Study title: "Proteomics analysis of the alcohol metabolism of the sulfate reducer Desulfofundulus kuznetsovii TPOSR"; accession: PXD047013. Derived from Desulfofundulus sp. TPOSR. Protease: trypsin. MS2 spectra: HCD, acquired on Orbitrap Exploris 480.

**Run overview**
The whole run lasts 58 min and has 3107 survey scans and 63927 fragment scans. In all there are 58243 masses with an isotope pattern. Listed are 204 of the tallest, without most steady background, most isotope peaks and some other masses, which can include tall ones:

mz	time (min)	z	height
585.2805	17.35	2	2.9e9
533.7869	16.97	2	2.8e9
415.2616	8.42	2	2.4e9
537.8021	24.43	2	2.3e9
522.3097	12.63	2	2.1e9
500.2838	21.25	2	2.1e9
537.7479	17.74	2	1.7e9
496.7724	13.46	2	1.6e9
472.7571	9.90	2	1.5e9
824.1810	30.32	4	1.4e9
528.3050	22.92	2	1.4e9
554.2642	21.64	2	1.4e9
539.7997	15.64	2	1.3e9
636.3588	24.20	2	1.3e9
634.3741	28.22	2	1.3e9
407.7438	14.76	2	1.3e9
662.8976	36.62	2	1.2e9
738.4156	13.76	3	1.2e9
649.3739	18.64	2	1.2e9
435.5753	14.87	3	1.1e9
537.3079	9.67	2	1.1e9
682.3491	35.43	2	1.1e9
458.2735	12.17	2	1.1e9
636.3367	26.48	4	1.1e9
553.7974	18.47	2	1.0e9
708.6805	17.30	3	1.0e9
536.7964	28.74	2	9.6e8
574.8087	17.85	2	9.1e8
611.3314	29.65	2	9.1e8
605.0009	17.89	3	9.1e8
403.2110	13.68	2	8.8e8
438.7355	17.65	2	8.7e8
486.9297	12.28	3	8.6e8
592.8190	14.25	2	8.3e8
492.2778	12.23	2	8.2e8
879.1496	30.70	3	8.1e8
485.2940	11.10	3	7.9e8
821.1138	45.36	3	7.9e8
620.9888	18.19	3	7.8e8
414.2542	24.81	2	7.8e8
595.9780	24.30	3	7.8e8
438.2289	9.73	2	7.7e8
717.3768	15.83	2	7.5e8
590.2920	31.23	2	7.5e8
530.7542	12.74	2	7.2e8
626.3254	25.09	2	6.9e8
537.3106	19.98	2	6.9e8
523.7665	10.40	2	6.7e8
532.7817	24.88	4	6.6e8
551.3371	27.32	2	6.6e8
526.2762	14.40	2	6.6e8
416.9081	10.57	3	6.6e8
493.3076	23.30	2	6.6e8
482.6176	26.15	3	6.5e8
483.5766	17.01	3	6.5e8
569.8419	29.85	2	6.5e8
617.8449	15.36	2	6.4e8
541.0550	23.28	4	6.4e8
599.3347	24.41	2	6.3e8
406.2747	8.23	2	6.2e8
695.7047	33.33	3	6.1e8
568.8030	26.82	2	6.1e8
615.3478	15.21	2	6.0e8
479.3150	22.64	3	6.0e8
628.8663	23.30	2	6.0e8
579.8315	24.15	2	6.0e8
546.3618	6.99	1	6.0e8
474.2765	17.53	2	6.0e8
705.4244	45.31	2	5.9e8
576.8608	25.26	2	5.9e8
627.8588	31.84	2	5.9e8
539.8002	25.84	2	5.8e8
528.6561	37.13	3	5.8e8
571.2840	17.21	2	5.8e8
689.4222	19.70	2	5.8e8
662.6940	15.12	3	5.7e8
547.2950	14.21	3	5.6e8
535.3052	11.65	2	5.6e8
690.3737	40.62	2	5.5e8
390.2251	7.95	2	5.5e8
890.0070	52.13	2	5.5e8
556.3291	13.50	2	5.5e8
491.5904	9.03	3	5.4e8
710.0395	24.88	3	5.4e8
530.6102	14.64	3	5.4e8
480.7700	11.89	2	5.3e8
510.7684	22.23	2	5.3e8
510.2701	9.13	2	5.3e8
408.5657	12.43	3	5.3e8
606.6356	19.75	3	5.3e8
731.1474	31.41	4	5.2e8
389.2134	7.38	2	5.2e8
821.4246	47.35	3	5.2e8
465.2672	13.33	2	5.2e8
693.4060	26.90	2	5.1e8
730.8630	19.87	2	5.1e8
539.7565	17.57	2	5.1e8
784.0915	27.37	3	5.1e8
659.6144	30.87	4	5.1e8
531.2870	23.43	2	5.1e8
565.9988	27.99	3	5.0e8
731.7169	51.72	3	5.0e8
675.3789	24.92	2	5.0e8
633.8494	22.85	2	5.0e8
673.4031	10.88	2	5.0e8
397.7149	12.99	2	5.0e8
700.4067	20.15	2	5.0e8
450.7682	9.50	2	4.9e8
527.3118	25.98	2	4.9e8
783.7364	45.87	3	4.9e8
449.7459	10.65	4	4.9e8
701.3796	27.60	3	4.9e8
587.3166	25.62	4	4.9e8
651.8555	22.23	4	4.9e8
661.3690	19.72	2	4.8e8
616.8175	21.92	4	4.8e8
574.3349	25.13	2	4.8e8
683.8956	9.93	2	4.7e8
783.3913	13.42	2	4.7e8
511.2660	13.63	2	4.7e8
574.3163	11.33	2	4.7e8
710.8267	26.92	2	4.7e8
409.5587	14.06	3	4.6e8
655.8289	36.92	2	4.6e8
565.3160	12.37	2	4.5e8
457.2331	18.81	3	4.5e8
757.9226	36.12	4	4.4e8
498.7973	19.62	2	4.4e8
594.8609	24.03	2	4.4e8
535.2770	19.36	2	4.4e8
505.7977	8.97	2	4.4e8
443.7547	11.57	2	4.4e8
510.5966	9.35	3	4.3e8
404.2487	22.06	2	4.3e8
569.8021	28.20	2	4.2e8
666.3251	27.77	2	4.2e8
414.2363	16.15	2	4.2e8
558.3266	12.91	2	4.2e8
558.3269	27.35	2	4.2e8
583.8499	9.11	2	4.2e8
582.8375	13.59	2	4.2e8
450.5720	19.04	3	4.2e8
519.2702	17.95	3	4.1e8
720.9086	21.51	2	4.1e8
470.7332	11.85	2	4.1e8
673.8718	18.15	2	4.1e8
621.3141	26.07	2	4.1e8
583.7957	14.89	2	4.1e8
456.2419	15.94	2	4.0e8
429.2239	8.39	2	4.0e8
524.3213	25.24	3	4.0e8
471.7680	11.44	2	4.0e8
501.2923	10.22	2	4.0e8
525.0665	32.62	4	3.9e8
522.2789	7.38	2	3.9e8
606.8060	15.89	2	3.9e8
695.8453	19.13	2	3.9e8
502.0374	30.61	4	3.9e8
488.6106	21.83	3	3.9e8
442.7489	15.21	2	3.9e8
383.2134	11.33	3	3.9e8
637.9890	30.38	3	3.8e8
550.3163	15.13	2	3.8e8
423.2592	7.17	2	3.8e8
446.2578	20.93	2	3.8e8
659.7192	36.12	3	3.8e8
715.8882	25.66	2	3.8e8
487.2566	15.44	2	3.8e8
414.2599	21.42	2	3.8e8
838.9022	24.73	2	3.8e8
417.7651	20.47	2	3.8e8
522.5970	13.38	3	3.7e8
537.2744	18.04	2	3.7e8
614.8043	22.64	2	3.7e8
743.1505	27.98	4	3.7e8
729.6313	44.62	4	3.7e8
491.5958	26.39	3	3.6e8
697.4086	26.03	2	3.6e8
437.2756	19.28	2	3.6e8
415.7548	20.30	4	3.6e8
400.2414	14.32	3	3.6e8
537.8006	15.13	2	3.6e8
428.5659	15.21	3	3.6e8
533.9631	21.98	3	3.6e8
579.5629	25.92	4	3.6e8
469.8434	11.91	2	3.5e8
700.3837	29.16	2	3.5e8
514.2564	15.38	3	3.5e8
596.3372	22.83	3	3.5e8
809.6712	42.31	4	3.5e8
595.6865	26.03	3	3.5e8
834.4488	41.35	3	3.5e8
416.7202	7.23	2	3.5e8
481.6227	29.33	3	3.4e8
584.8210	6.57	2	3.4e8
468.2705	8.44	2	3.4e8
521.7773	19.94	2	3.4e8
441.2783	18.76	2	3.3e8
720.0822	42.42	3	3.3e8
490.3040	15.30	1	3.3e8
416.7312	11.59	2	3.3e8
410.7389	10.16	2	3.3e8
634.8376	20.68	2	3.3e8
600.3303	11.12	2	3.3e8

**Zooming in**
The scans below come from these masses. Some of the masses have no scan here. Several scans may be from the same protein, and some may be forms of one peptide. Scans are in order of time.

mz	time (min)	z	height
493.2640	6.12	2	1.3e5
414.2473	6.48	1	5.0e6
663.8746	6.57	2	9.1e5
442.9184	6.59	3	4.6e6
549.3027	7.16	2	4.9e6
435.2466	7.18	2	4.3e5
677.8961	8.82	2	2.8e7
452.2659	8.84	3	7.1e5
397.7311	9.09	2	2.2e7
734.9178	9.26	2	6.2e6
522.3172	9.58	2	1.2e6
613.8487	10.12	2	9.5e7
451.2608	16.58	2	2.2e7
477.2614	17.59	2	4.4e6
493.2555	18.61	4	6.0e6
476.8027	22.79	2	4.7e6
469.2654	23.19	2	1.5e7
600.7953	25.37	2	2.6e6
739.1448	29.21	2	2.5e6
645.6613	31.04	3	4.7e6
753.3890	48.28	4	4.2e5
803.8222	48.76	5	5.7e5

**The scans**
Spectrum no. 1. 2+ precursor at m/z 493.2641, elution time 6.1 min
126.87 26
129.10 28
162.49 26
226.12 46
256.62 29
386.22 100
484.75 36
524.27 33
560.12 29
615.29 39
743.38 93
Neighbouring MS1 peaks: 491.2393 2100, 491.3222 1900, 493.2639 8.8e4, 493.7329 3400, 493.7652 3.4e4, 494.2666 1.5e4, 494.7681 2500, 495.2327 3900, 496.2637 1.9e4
Labelled peaks: {"386.22": "y3", "615.29": "y5", "743.38": "y6", "226.12": "b2-NH3", "484.75": "prec-NH3 2+"}
Peptide call: NKKNDPNR
Confidence: 0.90
Could also be: nothing close
Source protein: Large ribosomal subunit protein bL33 (rpmG, A0A1M6LZV6, Desulfofundulus thermosubterraneus)

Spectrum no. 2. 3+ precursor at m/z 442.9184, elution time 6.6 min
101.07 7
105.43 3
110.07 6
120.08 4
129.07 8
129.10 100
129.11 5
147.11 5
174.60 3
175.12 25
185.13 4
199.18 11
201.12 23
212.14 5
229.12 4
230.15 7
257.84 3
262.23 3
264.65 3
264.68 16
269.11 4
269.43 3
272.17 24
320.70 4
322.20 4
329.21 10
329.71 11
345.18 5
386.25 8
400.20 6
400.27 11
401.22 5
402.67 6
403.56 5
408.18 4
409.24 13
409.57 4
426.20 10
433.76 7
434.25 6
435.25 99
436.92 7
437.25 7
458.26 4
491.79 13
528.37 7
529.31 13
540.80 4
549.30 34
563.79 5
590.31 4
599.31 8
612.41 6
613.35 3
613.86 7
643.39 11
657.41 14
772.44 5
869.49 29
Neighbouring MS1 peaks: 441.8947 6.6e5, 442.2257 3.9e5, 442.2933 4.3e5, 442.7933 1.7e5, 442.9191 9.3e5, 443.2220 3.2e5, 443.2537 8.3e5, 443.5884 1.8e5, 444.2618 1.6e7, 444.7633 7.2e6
Labelled peaks: {"175.12": "y1", "272.17": "y2", "400.27": "y3", "528.37": "y4", "264.68": "y4 2+", "643.39": "y5", "322.20": "y5 2+", "772.44": "y6", "869.49": "y7", "435.25": "y7 2+", "491.79": "y8 2+", "549.30": "y9 2+", "613.35": "y10 2+", "409.24": "y10 3+", "230.15": "b2", "345.18": "b3", "458.26": "b4", "212.14": "b2-H2O", "437.25": "prec-NH3 3+", "201.12": "internal DI-CO", "229.12": "internal DI", "129.11": "Imm-R"}
Peptide call: TKDIPEDKKPR
Confidence: 0.99
Could also be: nothing close
Source protein: ABC transporter substrate-binding protein (GFC01_06305, A0A6N7IQL4, Desulfofundulus thermobenzoicus)

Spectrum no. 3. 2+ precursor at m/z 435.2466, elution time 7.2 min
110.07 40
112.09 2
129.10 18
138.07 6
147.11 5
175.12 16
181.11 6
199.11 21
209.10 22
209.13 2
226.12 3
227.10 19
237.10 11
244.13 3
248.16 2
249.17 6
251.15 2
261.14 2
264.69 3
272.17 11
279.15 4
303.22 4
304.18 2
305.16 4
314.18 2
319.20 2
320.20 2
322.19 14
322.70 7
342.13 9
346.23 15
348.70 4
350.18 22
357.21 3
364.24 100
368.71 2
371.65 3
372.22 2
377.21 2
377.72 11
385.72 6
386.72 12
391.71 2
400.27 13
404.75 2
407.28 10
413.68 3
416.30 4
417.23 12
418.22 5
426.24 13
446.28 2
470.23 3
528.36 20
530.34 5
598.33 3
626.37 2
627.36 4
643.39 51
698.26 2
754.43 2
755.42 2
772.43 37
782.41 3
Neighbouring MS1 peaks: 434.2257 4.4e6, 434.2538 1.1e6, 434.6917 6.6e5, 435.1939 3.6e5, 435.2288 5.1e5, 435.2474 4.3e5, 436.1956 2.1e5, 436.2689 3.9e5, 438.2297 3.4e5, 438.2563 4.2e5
Relative to scan 2, the neutral mass is about 457.25 Da lighter. Shared peaks include scan 2's y1, y2, y3, y4, y4 2+, y5 and y6.
Labelled peaks: {"175.12": "y1", "272.17": "y2", "400.27": "y3", "528.36": "y4", "264.69": "y4 2+", "643.39": "y5", "772.43": "y6", "386.72": "y6 2+", "227.10": "b2", "342.13": "b3", "470.23": "b4", "598.33": "b5", "626.37": "y5-NH3", "754.43": "y6-H2O", "377.72": "y6-H2O 2+", "199.11": "a2", "426.24": "prec-H2O 2+", "244.13": "internal DK", "372.22": "internal DKK", "112.09": "Imm-R-NH3"}
Peptide call: PEDKKPR
Confidence: 0.99
Could also be: nothing close
Source protein: ABC transporter substrate-binding protein (GFC01_06305, A0A6N7IQL4, Desulfofundulus thermobenzoicus)

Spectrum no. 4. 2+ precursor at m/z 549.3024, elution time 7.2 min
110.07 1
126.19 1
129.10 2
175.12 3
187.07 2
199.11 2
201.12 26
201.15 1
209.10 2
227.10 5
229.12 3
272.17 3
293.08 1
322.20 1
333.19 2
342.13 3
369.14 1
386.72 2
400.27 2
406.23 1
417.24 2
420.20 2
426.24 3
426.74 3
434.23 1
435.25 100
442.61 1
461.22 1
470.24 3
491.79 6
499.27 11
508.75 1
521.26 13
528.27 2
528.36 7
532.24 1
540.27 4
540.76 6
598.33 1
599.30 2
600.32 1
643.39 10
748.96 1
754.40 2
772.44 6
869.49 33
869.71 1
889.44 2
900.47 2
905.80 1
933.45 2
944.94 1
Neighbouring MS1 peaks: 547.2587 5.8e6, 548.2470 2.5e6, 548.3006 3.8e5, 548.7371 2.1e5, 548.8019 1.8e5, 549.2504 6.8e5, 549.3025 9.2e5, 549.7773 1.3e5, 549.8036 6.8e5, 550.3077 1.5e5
Against scan 3, the neutral mass is about 228.11 Da heavier. Shared peaks include scan 3's y1, y2, y3, y4, y5, y6 and y6 2+.
Labelled peaks: {"175.12": "y1", "272.17": "y2", "400.27": "y3", "528.36": "y4", "643.39": "y5", "322.20": "y5 2+", "772.44": "y6", "386.72": "y6 2+", "869.49": "y7", "435.25": "y7 2+", "491.79": "y8 2+", "229.12": "b2", "426.24": "y7-H2O 2+", "426.74": "y7-NH3 2+", "201.12": "a2", "199.11": "internal PE-CO", "227.10": "internal PE", "342.13": "internal PED"}
Peptide call: DIPEDKKPR
Confidence: 0.99
Could also be: nothing close
Source protein: ABC transporter substrate-binding protein (GFC01_06305, A0A6N7IQL4, Desulfofundulus thermobenzoicus)

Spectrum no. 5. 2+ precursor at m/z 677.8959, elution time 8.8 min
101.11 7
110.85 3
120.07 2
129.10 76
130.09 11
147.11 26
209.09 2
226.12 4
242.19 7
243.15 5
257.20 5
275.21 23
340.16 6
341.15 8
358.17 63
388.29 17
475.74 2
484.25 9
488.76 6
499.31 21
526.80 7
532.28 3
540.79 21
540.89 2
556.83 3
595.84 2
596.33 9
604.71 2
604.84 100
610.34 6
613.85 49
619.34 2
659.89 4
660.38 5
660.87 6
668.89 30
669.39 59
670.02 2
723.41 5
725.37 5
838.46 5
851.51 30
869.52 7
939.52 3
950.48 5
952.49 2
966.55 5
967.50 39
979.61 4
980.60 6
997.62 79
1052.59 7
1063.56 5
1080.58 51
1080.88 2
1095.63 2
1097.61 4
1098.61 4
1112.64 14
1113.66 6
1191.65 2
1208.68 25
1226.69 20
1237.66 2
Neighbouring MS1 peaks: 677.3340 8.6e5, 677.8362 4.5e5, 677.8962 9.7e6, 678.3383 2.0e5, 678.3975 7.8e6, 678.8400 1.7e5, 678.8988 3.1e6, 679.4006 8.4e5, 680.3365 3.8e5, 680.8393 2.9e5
Labelled peaks: {"147.11": "y1", "275.21": "y2", "388.29": "y3", "997.62": "y8", "499.31": "y8 2+", "1112.64": "y9", "556.83": "y9 2+", "1226.69": "y10", "613.85": "y10 2+", "243.15": "b2", "358.17": "b3", "725.37": "b6", "838.46": "b7", "967.50": "b8", "484.25": "b8 2+", "1080.58": "b9", "540.79": "b9 2+", "1208.68": "b10", "604.84": "b10 2+", "129.10": "y1-H2O", "130.09": "y1-NH3", "257.20": "y2-H2O", "979.61": "y8-H2O", "1095.63": "y9-NH3", "226.12": "b2-NH3", "340.16": "b3-H2O", "341.15": "b3-NH3", "475.74": "b8-NH3 2+", "1063.56": "b9-NH3", "532.28": "b9-NH3 2+", "1191.65": "b10-NH3", "595.84": "b10-H2O 2+", "596.33": "b10-NH3 2+", "101.11": "a1", "1052.59": "a9", "668.89": "prec-H2O 2+", "669.39": "prec-NH3 2+", "242.19": "internal LK", "610.34": "internal PNRIE", "723.41": "internal PNRIEL"}
Peptide call: KNDPNRIELKK
Confidence: 0.99
Could also be: nothing close
Source protein: Large ribosomal subunit protein bL33 (rpmG, A0A1M6LZV6, Desulfofundulus thermosubterraneus)

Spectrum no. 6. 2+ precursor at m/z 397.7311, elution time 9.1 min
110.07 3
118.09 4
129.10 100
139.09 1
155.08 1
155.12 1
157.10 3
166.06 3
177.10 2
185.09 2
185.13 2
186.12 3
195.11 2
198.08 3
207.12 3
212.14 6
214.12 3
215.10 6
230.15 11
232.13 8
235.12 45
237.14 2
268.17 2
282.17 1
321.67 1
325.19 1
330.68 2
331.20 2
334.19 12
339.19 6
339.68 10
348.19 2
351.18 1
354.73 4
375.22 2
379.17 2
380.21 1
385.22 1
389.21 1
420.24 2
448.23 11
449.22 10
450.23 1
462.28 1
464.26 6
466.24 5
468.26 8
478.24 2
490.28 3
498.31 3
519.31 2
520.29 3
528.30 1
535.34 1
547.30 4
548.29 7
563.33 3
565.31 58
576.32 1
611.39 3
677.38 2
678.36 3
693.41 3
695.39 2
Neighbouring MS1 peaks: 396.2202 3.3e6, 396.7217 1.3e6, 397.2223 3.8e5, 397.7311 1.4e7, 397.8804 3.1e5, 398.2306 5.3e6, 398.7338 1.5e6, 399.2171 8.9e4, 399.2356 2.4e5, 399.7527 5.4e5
Labelled peaks: {"565.31": "y5", "693.41": "y6", "230.15": "b2", "450.23": "b4", "490.28": "y4-H2O", "548.29": "y5-NH3", "212.14": "b2-H2O", "389.21": "prec-NH3 2+"}
Peptide call: TKGYAVR
Confidence: 0.85
Could also be: nothing close
Source protein: Type IV secretion system protein VirD4 (SAMN02745219_01291, A0A1M6EV57, Desulfofundulus thermosubterraneus)

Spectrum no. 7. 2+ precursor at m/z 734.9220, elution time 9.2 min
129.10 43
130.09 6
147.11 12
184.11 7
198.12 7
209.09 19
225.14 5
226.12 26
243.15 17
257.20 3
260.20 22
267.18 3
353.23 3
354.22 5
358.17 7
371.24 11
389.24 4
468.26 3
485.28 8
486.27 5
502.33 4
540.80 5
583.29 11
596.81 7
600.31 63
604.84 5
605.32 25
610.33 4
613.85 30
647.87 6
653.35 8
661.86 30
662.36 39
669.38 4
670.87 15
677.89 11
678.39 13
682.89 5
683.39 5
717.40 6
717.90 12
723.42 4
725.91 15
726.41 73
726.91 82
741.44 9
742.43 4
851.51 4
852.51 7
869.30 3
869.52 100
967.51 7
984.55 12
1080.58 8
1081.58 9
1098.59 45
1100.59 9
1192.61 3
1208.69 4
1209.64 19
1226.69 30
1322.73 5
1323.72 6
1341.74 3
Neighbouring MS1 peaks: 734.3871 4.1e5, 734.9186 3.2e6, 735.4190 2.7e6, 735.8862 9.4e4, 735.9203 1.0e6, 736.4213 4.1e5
Compared with scan 1, the neutral mass is about 483.32 Da heavier. Shifted by that mass: that scan's y3 to 869.52 (y7 here), y5 to 1098.59 (y9 here), y6 to 1226.69 (y10 here).
Labelled peaks: {"147.11": "y1", "260.20": "y2", "389.24": "y3", "502.33": "y4", "869.52": "y7", "984.55": "y8", "1098.59": "y9", "1226.69": "y10", "613.85": "y10 2+", "677.89": "y11 2+", "243.15": "b2", "371.24": "b3", "485.28": "b4", "600.31": "b5", "967.51": "b8", "540.80": "b9 2+", "1209.64": "b10", "605.32": "b10 2+", "1322.73": "b11", "661.86": "b11 2+", "129.10": "y1-H2O", "130.09": "y1-NH3", "851.51": "y7-H2O", "1208.69": "y10-H2O", "604.84": "y10-H2O 2+", "669.38": "y11-NH3 2+", "225.14": "b2-H2O", "226.12": "b2-NH3", "353.23": "b3-H2O", "354.22": "b3-NH3", "468.26": "b4-NH3", "583.29": "b5-NH3", "1192.61": "b10-NH3", "596.81": "b10-NH3 2+", "653.35": "b11-NH3 2+", "725.91": "prec-H2O 2+", "726.41": "prec-NH3 2+", "257.20": "internal KK", "358.17": "internal KND", "610.33": "internal PNRIE", "723.42": "internal PNRIEL", "662.36": "b11 2+ iso1", "678.39": "y11 2+ iso1", "726.91": "prec-NH3 2+ iso1"}
Peptide call: NKKNDPNRIELK
Confidence: 0.99
Could also be: nothing close
Source protein: Large ribosomal subunit protein bL33 (rpmG, A0A1M6LZV6, Desulfofundulus thermosubterraneus)

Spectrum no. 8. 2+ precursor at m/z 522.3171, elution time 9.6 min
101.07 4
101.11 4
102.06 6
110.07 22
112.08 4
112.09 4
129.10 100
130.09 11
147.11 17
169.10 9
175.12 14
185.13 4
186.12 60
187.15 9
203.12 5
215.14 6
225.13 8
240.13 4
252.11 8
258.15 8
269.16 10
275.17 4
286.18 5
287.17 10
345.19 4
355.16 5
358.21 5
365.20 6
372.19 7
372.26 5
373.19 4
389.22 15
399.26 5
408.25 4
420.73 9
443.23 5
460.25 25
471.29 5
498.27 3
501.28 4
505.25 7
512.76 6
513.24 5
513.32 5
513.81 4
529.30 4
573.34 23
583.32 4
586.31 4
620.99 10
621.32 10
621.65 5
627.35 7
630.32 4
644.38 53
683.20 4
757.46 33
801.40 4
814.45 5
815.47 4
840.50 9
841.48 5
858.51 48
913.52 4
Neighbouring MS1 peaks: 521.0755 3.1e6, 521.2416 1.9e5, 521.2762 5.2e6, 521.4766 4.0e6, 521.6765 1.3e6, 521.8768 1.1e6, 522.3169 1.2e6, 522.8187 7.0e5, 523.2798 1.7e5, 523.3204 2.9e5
Labelled peaks: {"147.11": "y1", "275.17": "y2", "389.22": "y3", "460.25": "y4", "573.34": "y5", "644.38": "y6", "757.46": "y7", "858.51": "y8", "186.12": "b2", "287.17": "b3", "471.29": "b5", "129.10": "y1-H2O", "130.09": "y1-NH3", "258.15": "y2-NH3", "372.19": "y3-NH3", "443.23": "y4-NH3", "627.35": "y6-NH3", "840.50": "y8-H2O", "841.48": "y8-NH3", "169.10": "b2-NH3", "269.16": "b3-H2O", "185.13": "internal IA", "187.15": "internal TI-CO", "215.14": "internal TI", "286.18": "internal TIA", "399.26": "internal TIAI", "101.07": "Imm-Q", "101.11": "Imm-K"}
Peptide call: GKTIAIANQK
Confidence: 0.99
Could also be: nothing close
Source protein: Sporulation initiation inhibitor protein Soj (SAMN02745219_00800, A0A1M6D308, Desulfofundulus thermosubterraneus)

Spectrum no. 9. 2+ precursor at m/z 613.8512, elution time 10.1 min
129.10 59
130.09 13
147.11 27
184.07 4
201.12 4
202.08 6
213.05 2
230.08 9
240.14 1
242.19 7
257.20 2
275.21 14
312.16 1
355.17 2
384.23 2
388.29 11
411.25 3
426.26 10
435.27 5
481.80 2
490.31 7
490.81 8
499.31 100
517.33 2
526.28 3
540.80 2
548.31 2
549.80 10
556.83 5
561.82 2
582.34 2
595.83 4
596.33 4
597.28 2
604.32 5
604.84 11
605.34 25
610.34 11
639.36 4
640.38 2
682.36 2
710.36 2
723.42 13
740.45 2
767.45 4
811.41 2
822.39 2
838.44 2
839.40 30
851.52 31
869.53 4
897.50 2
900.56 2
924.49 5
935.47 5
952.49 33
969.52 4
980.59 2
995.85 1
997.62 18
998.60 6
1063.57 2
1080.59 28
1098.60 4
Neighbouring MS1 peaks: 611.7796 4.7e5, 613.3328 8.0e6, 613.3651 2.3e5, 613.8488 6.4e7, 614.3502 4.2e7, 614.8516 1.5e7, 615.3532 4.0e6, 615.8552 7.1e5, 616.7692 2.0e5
Against scan 5, this peptide measures about 128.09 Da lighter. Shared peaks include scan 5's y1, y2, y3, y8, y8 2+ and y9 2+. Moved by the same mass: that scan's b3 to 230.08 (b2 here), b6 to 597.28 (b5 here), b7 to 710.36 (b6 here), b8 to 839.40 (b7 here), b9 to 952.49 (b8 here).
Labelled peaks: {"147.11": "y1", "275.21": "y2", "388.29": "y3", "517.33": "y4", "900.56": "y7", "997.62": "y8", "499.31": "y8 2+", "556.83": "y9 2+", "230.08": "b2", "597.28": "b5", "710.36": "b6", "839.40": "b7", "952.49": "b8", "1080.59": "b9", "540.80": "b9 2+", "129.10": "y1-H2O", "130.09": "y1-NH3", "257.20": "y2-H2O", "980.59": "y8-NH3", "490.31": "y8-H2O 2+", "548.31": "y9-NH3 2+", "213.05": "b2-NH3", "822.39": "b7-NH3", "935.47": "b8-NH3", "202.08": "a2", "682.36": "a6", "811.41": "a7", "924.49": "a8", "604.84": "prec-H2O 2+", "605.34": "prec-NH3 2+", "242.19": "internal LK", "610.34": "internal PNRIE", "723.42": "internal PNRIEL", "490.81": "y8-H2O 2+ iso1"}
Peptide call: NDPNRIELKK
Confidence: 0.99
Could also be: nothing close
Source protein: Large ribosomal subunit protein bL33 (rpmG, A0A1M6LZV6, Desulfofundulus thermosubterraneus)

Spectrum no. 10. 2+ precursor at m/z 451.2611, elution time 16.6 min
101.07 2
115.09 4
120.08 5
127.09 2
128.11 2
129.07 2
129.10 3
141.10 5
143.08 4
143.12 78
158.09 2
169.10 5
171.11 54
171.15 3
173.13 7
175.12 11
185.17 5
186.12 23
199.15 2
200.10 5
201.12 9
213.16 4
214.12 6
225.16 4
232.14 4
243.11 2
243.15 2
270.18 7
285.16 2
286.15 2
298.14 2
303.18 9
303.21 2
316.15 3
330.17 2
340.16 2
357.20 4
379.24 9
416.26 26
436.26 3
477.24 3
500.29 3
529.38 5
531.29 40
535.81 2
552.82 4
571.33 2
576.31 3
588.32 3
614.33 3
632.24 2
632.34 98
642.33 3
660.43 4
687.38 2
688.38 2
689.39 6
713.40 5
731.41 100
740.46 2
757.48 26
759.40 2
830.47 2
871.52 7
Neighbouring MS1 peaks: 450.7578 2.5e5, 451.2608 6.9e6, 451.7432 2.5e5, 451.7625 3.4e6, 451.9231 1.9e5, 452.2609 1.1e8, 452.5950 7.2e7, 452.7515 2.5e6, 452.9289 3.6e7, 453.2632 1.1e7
Labelled peaks: {"175.12": "y1", "232.14": "y2", "303.18": "y3", "416.26": "y4", "531.29": "y5", "632.34": "y6", "731.41": "y7", "830.47": "y8", "171.11": "b2", "270.18": "b3", "158.09": "y1-NH3", "286.15": "y3-NH3", "614.33": "y6-H2O", "713.40": "y7-H2O", "357.20": "y7-H2O 2+", "143.12": "a2", "101.07": "internal AG-CO", "129.07": "internal AG", "171.15": "internal VV-CO", "173.13": "internal VT-CO", "199.15": "internal VV", "201.12": "internal VT", "298.14": "internal VTD-H2O", "316.15": "internal VTD", "330.17": "internal TDL"}
Peptide call: AVVTDLAGR
Confidence: 0.99
Could also be: nothing close
Source protein: ABC transporter substrate-binding protein (GFC01_06305, A0A6N7IQL4, Desulfofundulus thermobenzoicus)

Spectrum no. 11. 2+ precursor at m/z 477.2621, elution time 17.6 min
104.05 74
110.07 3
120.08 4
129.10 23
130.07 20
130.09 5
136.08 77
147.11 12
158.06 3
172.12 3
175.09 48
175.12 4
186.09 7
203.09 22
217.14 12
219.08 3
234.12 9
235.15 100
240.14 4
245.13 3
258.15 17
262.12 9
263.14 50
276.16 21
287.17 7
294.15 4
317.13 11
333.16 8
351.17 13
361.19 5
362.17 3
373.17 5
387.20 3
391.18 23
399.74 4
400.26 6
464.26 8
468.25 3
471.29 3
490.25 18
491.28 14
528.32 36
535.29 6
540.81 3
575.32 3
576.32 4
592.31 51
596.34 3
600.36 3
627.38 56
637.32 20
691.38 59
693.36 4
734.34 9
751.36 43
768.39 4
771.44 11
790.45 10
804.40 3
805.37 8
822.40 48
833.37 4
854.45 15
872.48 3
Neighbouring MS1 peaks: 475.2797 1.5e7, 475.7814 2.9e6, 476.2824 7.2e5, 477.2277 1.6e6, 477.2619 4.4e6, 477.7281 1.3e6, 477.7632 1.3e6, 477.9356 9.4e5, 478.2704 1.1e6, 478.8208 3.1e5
Labelled peaks: {"147.11": "y1", "294.15": "y2", "351.17": "y3", "535.29": "y5", "592.31": "y6", "691.38": "y7", "854.45": "y8", "263.14": "b2", "129.10": "y1-H2O", "130.09": "y1-NH3", "287.17": "y3-CH4SO", "400.26": "y4-CH4SO", "471.29": "y5-CH4SO", "528.32": "y6-CH4SO", "627.38": "y7-CH4SO", "790.45": "y8-CH4SO", "245.13": "b2-H2O", "235.15": "a2", "104.05": "Imm-M", "136.08": "Imm-Y"}
Peptide call: VYVGALGM[Oxidation]K
Confidence: 0.99
Could also be: nothing close
Source protein: ABC transporter substrate-binding protein (GFC01_06305, A0A6N7IQL4, Desulfofundulus thermobenzoicus)
Likely interfering peptide: MANFVDEK [z=2] - b2 203.09, y2 276.16, b3 317.13, y3 391.18, y4 490.25, y5 637.32, y6 751.36, y7 822.40

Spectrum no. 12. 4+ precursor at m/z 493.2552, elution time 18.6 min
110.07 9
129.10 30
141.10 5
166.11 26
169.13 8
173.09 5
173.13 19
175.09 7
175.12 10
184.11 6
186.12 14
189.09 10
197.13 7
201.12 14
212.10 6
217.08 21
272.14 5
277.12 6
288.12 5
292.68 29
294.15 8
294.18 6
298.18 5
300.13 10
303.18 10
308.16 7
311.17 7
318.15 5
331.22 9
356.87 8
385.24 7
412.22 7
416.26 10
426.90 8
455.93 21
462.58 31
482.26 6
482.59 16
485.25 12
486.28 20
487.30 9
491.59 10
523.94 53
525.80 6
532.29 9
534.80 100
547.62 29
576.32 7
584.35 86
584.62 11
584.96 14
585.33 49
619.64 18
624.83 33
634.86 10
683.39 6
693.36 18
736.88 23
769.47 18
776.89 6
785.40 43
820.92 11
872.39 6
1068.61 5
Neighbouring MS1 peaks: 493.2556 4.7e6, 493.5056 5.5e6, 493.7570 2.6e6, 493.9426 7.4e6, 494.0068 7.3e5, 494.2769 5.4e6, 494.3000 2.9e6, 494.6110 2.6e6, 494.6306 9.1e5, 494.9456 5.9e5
Labelled peaks: {"175.12": "y1", "331.22": "y2", "166.11": "y2 2+", "532.29": "y8 2+", "624.83": "y10 2+", "693.36": "y11 2+", "462.58": "y11 3+", "736.88": "y12 2+", "491.59": "y12 3+", "785.40": "y13 2+", "523.94": "y13 3+", "820.92": "y14 2+", "547.62": "y14 3+", "619.64": "y16 3+", "201.12": "b2", "776.89": "y13-NH3 2+", "173.13": "a2", "288.12": "internal SEA", "110.07": "Imm-H"}
Peptide call: LSEAPSHGQPIMIYDRR
Confidence: 0.99
Could also be: nothing close
Source protein: Sporulation initiation inhibitor protein Soj (SAMN02745219_00800, A0A1M6D308, Desulfofundulus thermosubterraneus)

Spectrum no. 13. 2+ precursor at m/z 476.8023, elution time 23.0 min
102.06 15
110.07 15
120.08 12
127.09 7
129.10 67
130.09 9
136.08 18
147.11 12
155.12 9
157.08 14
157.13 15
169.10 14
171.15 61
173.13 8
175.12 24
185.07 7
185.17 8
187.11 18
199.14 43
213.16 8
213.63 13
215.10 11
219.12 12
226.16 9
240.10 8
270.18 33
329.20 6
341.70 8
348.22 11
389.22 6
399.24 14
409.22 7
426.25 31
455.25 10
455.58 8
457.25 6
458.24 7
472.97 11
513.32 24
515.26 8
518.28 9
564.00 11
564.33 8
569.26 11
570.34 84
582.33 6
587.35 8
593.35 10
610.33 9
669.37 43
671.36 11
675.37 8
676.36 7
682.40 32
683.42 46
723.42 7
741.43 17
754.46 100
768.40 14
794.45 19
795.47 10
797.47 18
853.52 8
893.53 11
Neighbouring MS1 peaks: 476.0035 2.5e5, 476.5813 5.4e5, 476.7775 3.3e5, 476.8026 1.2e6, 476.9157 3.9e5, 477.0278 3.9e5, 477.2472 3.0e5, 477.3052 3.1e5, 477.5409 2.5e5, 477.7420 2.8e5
Labelled peaks: {"175.12": "y1", "513.32": "y5", "570.34": "y6", "683.42": "y7", "754.46": "y8", "853.52": "y9", "199.14": "b2", "270.18": "b3", "399.24": "y4-NH3", "171.15": "a2"}
Peptide call: VVAIGPGALR
Confidence: 0.99
Could also be: nothing close
Source protein: a variant or close relative of ABC transporter substrate-binding protein (GFC01_06305, A0A6N7IQL4, Desulfofundulus thermobenzoicus)

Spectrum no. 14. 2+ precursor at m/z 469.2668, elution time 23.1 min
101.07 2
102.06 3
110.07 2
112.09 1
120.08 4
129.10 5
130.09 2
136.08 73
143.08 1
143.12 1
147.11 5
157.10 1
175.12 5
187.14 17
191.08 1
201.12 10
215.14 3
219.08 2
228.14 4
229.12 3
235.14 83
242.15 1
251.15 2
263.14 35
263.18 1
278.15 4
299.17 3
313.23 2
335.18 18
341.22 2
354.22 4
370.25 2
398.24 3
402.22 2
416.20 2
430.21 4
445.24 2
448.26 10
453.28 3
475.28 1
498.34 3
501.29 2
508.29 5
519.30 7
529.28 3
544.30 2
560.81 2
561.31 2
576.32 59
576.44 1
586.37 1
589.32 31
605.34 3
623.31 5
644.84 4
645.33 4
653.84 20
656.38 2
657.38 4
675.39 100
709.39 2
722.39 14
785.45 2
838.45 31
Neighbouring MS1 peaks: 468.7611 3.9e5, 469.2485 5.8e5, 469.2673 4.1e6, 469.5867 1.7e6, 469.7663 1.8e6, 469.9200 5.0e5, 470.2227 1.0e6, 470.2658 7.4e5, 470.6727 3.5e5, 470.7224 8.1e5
Against scan 11, this peptide measures about 15.99 Da lighter. Shared peaks include that scan's b2 and y1. Shifted by that mass: scan 11's y2 to 278.15, y3 to 335.18, y5 to 519.30, y6 to 576.32, y7 to 675.39.
Labelled peaks: {"147.11": "y1", "278.15": "y2", "335.18": "y3", "448.26": "y4", "519.30": "y5", "576.32": "y6", "675.39": "y7", "838.45": "y8", "263.14": "b2", "129.10": "y1-H2O", "130.09": "y1-NH3", "235.14": "a2", "157.10": "internal VG", "228.14": "internal VGA", "242.15": "internal GAL", "299.17": "internal GALG", "341.22": "internal VGAL", "136.08": "Imm-Y"}
Peptide call: VYVGALGMK
Confidence: 0.99
Could also be: nothing close
Source protein: ABC transporter substrate-binding protein (GFC01_06305, A0A6N7IQL4, Desulfofundulus thermobenzoicus)

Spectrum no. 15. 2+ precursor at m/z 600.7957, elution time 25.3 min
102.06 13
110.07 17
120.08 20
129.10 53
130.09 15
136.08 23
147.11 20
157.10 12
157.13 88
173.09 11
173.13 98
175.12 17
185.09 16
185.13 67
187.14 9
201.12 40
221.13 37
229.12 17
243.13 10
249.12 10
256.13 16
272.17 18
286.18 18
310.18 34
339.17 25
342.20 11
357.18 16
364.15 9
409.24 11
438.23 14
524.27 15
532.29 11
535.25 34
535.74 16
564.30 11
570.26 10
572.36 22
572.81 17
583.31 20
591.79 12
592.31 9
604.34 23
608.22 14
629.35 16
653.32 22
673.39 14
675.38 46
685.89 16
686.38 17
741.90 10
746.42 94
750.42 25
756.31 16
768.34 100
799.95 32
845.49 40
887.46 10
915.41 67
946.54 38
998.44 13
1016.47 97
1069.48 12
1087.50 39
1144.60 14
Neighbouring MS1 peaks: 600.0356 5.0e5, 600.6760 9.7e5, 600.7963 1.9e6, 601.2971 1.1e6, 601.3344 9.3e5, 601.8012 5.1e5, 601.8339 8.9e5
Labelled peaks: {"147.11": "y1", "310.18": "y2", "409.24": "y3", "524.27": "y4", "653.32": "y5", "768.34": "y6", "915.41": "y7", "1016.47": "y8", "1087.50": "y9", "185.13": "b2", "286.18": "b3", "129.10": "y1-H2O", "130.09": "y1-NH3", "998.44": "y8-H2O", "1069.48": "y9-H2O", "535.25": "y9-H2O 2+", "535.74": "y9-NH3 2+", "157.13": "a2", "591.79": "prec-H2O 2+", "173.09": "internal AT", "221.13": "internal TF-CO", "249.12": "internal TF", "364.15": "internal TFD", "102.06": "Imm-E", "120.08": "Imm-F", "136.08": "Imm-Y"}
Peptide call: LATFDEDVYK
Confidence: 0.99
Could also be: nothing close
Source protein: ABC transporter substrate-binding protein (GFC01_06305, A0A6N7IQL4, Desulfofundulus thermobenzoicus)

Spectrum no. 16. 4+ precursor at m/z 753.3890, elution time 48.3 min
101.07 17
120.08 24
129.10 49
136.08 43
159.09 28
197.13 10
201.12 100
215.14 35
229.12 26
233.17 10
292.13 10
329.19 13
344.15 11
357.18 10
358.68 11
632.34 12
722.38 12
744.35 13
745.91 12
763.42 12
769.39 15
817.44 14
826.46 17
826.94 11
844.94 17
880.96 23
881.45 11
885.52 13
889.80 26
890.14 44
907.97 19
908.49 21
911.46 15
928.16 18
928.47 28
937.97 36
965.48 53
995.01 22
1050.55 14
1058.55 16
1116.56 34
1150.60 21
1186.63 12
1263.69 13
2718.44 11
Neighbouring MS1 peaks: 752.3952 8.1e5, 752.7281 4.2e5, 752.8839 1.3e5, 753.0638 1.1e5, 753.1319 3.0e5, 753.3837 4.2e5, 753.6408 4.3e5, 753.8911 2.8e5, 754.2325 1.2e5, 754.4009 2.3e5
Labelled peaks: {"965.48": "y8", "1150.60": "y10", "1263.69": "y11", "632.34": "y11 2+", "826.46": "y14 2+", "907.97": "y15 2+", "889.80": "y23 3+", "229.12": "b2", "744.35": "b13 2+", "129.10": "y1-H2O", "817.44": "y14-H2O 2+", "201.12": "a2", "101.07": "Imm-Q", "120.08": "Imm-F", "136.08": "Imm-Y"}
Peptide call: DIDPAQKADEIYQFLLGKPVYEQMAK
Confidence: 0.90
Could also be: nothing close
Source protein: a variant or close relative of ABC transporter substrate-binding protein (GFC01_06305, A0A6N7IQL4, Desulfofundulus thermobenzoicus)

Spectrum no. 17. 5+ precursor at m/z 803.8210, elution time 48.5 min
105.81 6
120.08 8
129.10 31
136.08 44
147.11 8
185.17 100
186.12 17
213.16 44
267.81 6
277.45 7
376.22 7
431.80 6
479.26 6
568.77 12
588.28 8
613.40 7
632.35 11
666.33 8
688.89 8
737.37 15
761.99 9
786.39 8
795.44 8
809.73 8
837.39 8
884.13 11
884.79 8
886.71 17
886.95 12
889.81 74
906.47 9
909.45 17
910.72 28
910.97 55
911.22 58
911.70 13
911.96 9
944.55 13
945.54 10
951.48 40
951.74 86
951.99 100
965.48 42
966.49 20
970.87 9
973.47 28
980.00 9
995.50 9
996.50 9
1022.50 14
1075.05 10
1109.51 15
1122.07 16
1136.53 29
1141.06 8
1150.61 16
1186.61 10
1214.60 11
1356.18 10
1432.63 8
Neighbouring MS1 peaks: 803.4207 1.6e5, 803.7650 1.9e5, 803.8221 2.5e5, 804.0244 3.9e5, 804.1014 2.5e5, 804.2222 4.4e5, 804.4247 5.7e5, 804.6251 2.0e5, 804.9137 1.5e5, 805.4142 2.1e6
Against scan 16, this peptide measures about 1004.54 Da heavier. The peaks in common include that scan's y8, y10, y11 2+ and y23 3+.
Labelled peaks: {"147.11": "y1", "965.48": "y8", "1150.61": "y10", "632.35": "y11 2+", "688.89": "y12 2+", "1122.07": "y19 2+", "889.81": "y23 3+", "213.16": "b2", "376.22": "b3", "886.95": "b15 2+", "980.00": "b17 2+", "129.10": "y1-H2O", "588.28": "y5-H2O", "666.33": "b11-NH3 2+", "185.17": "a2", "120.08": "Imm-F", "136.08": "Imm-Y"}
Peptide call: VIYPEQFKDIDPAQKADEIYQFLLGKPVYEQMAK
Confidence: 0.90
Could also be: nothing close
Source protein: a variant or close relative of ABC transporter substrate-binding protein (GFC01_06305, A0A6N7IQL4, Desulfofundulus thermobenzoicus)

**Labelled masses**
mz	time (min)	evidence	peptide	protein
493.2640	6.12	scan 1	NKKNDPNR	rpmG
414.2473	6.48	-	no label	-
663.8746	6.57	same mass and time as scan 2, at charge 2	TKDIPEDKKPR	ABC transporter substrate-binding protein (A0A6N7IQL4)
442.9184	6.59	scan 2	TKDIPEDKKPR	ABC transporter substrate-binding protein (A0A6N7IQL4)
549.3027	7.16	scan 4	DIPEDKKPR	ABC transporter substrate-binding protein (A0A6N7IQL4)
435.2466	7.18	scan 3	PEDKKPR	ABC transporter substrate-binding protein (A0A6N7IQL4)
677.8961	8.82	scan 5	KNDPNRIELKK	rpmG
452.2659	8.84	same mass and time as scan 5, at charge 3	KNDPNRIELKK	rpmG
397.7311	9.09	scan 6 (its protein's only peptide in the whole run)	TKGYAVR	Type IV secretion system protein VirD4 (A0A1M6EV57) (rests on one peptide)
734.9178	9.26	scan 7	NKKNDPNRIELK	rpmG
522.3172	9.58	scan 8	GKTIAIANQK	Sporulation initiation inhibitor protein Soj (A0A1M6D308)
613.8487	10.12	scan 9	NDPNRIELKK	rpmG
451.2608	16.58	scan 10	AVVTDLAGR	ABC transporter substrate-binding protein (A0A6N7IQL4)
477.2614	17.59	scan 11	VYVGALGM[Oxidation]K	ABC transporter substrate-binding protein (A0A6N7IQL4)
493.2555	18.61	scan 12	LSEAPSHGQPIMIYDRR	Sporulation initiation inhibitor protein Soj (A0A1M6D308)
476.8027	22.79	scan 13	VVAIGPGALR	a variant or close relative of ABC transporter substrate-binding protein (A0A6N7IQL4)
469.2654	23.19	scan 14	VYVGALGMK	ABC transporter substrate-binding protein (A0A6N7IQL4)
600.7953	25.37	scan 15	LATFDEDVYK	ABC transporter substrate-binding protein (A0A6N7IQL4)
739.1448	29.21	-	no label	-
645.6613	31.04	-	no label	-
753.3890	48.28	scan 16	DIDPAQKADEIYQFLLGKPVYEQMAK	a variant or close relative of ABC transporter substrate-binding protein (A0A6N7IQL4)
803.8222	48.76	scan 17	VIYPEQFKDIDPAQKADEIYQFLLGKPVYEQMAK	a variant or close relative of ABC transporter substrate-binding protein (A0A6N7IQL4)

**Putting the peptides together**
- Scans 1, 5, 7 and 9: 4 peptides of Large ribosomal subunit protein bL33 (rpmG, A0A1M6LZV6, Desulfofundulus thermosubterraneus). These scans cover residues 22-34 of its 49 residues.
- Scans 2, 3, 4, 10, 11, 13, 14, 15, 16 and 17: 9 peptides of ABC transporter substrate-binding protein (GFC01_06305, A0A6N7IQL4, Desulfofundulus thermobenzoicus) or of its close relatives.
- Scans 8 and 12: 2 peptides of Sporulation initiation inhibitor protein Soj (SAMN02745219_00800, A0A1M6D308, Desulfofundulus thermosubterraneus). These scans cover residues 2-11 and 219-235 of its 253 residues.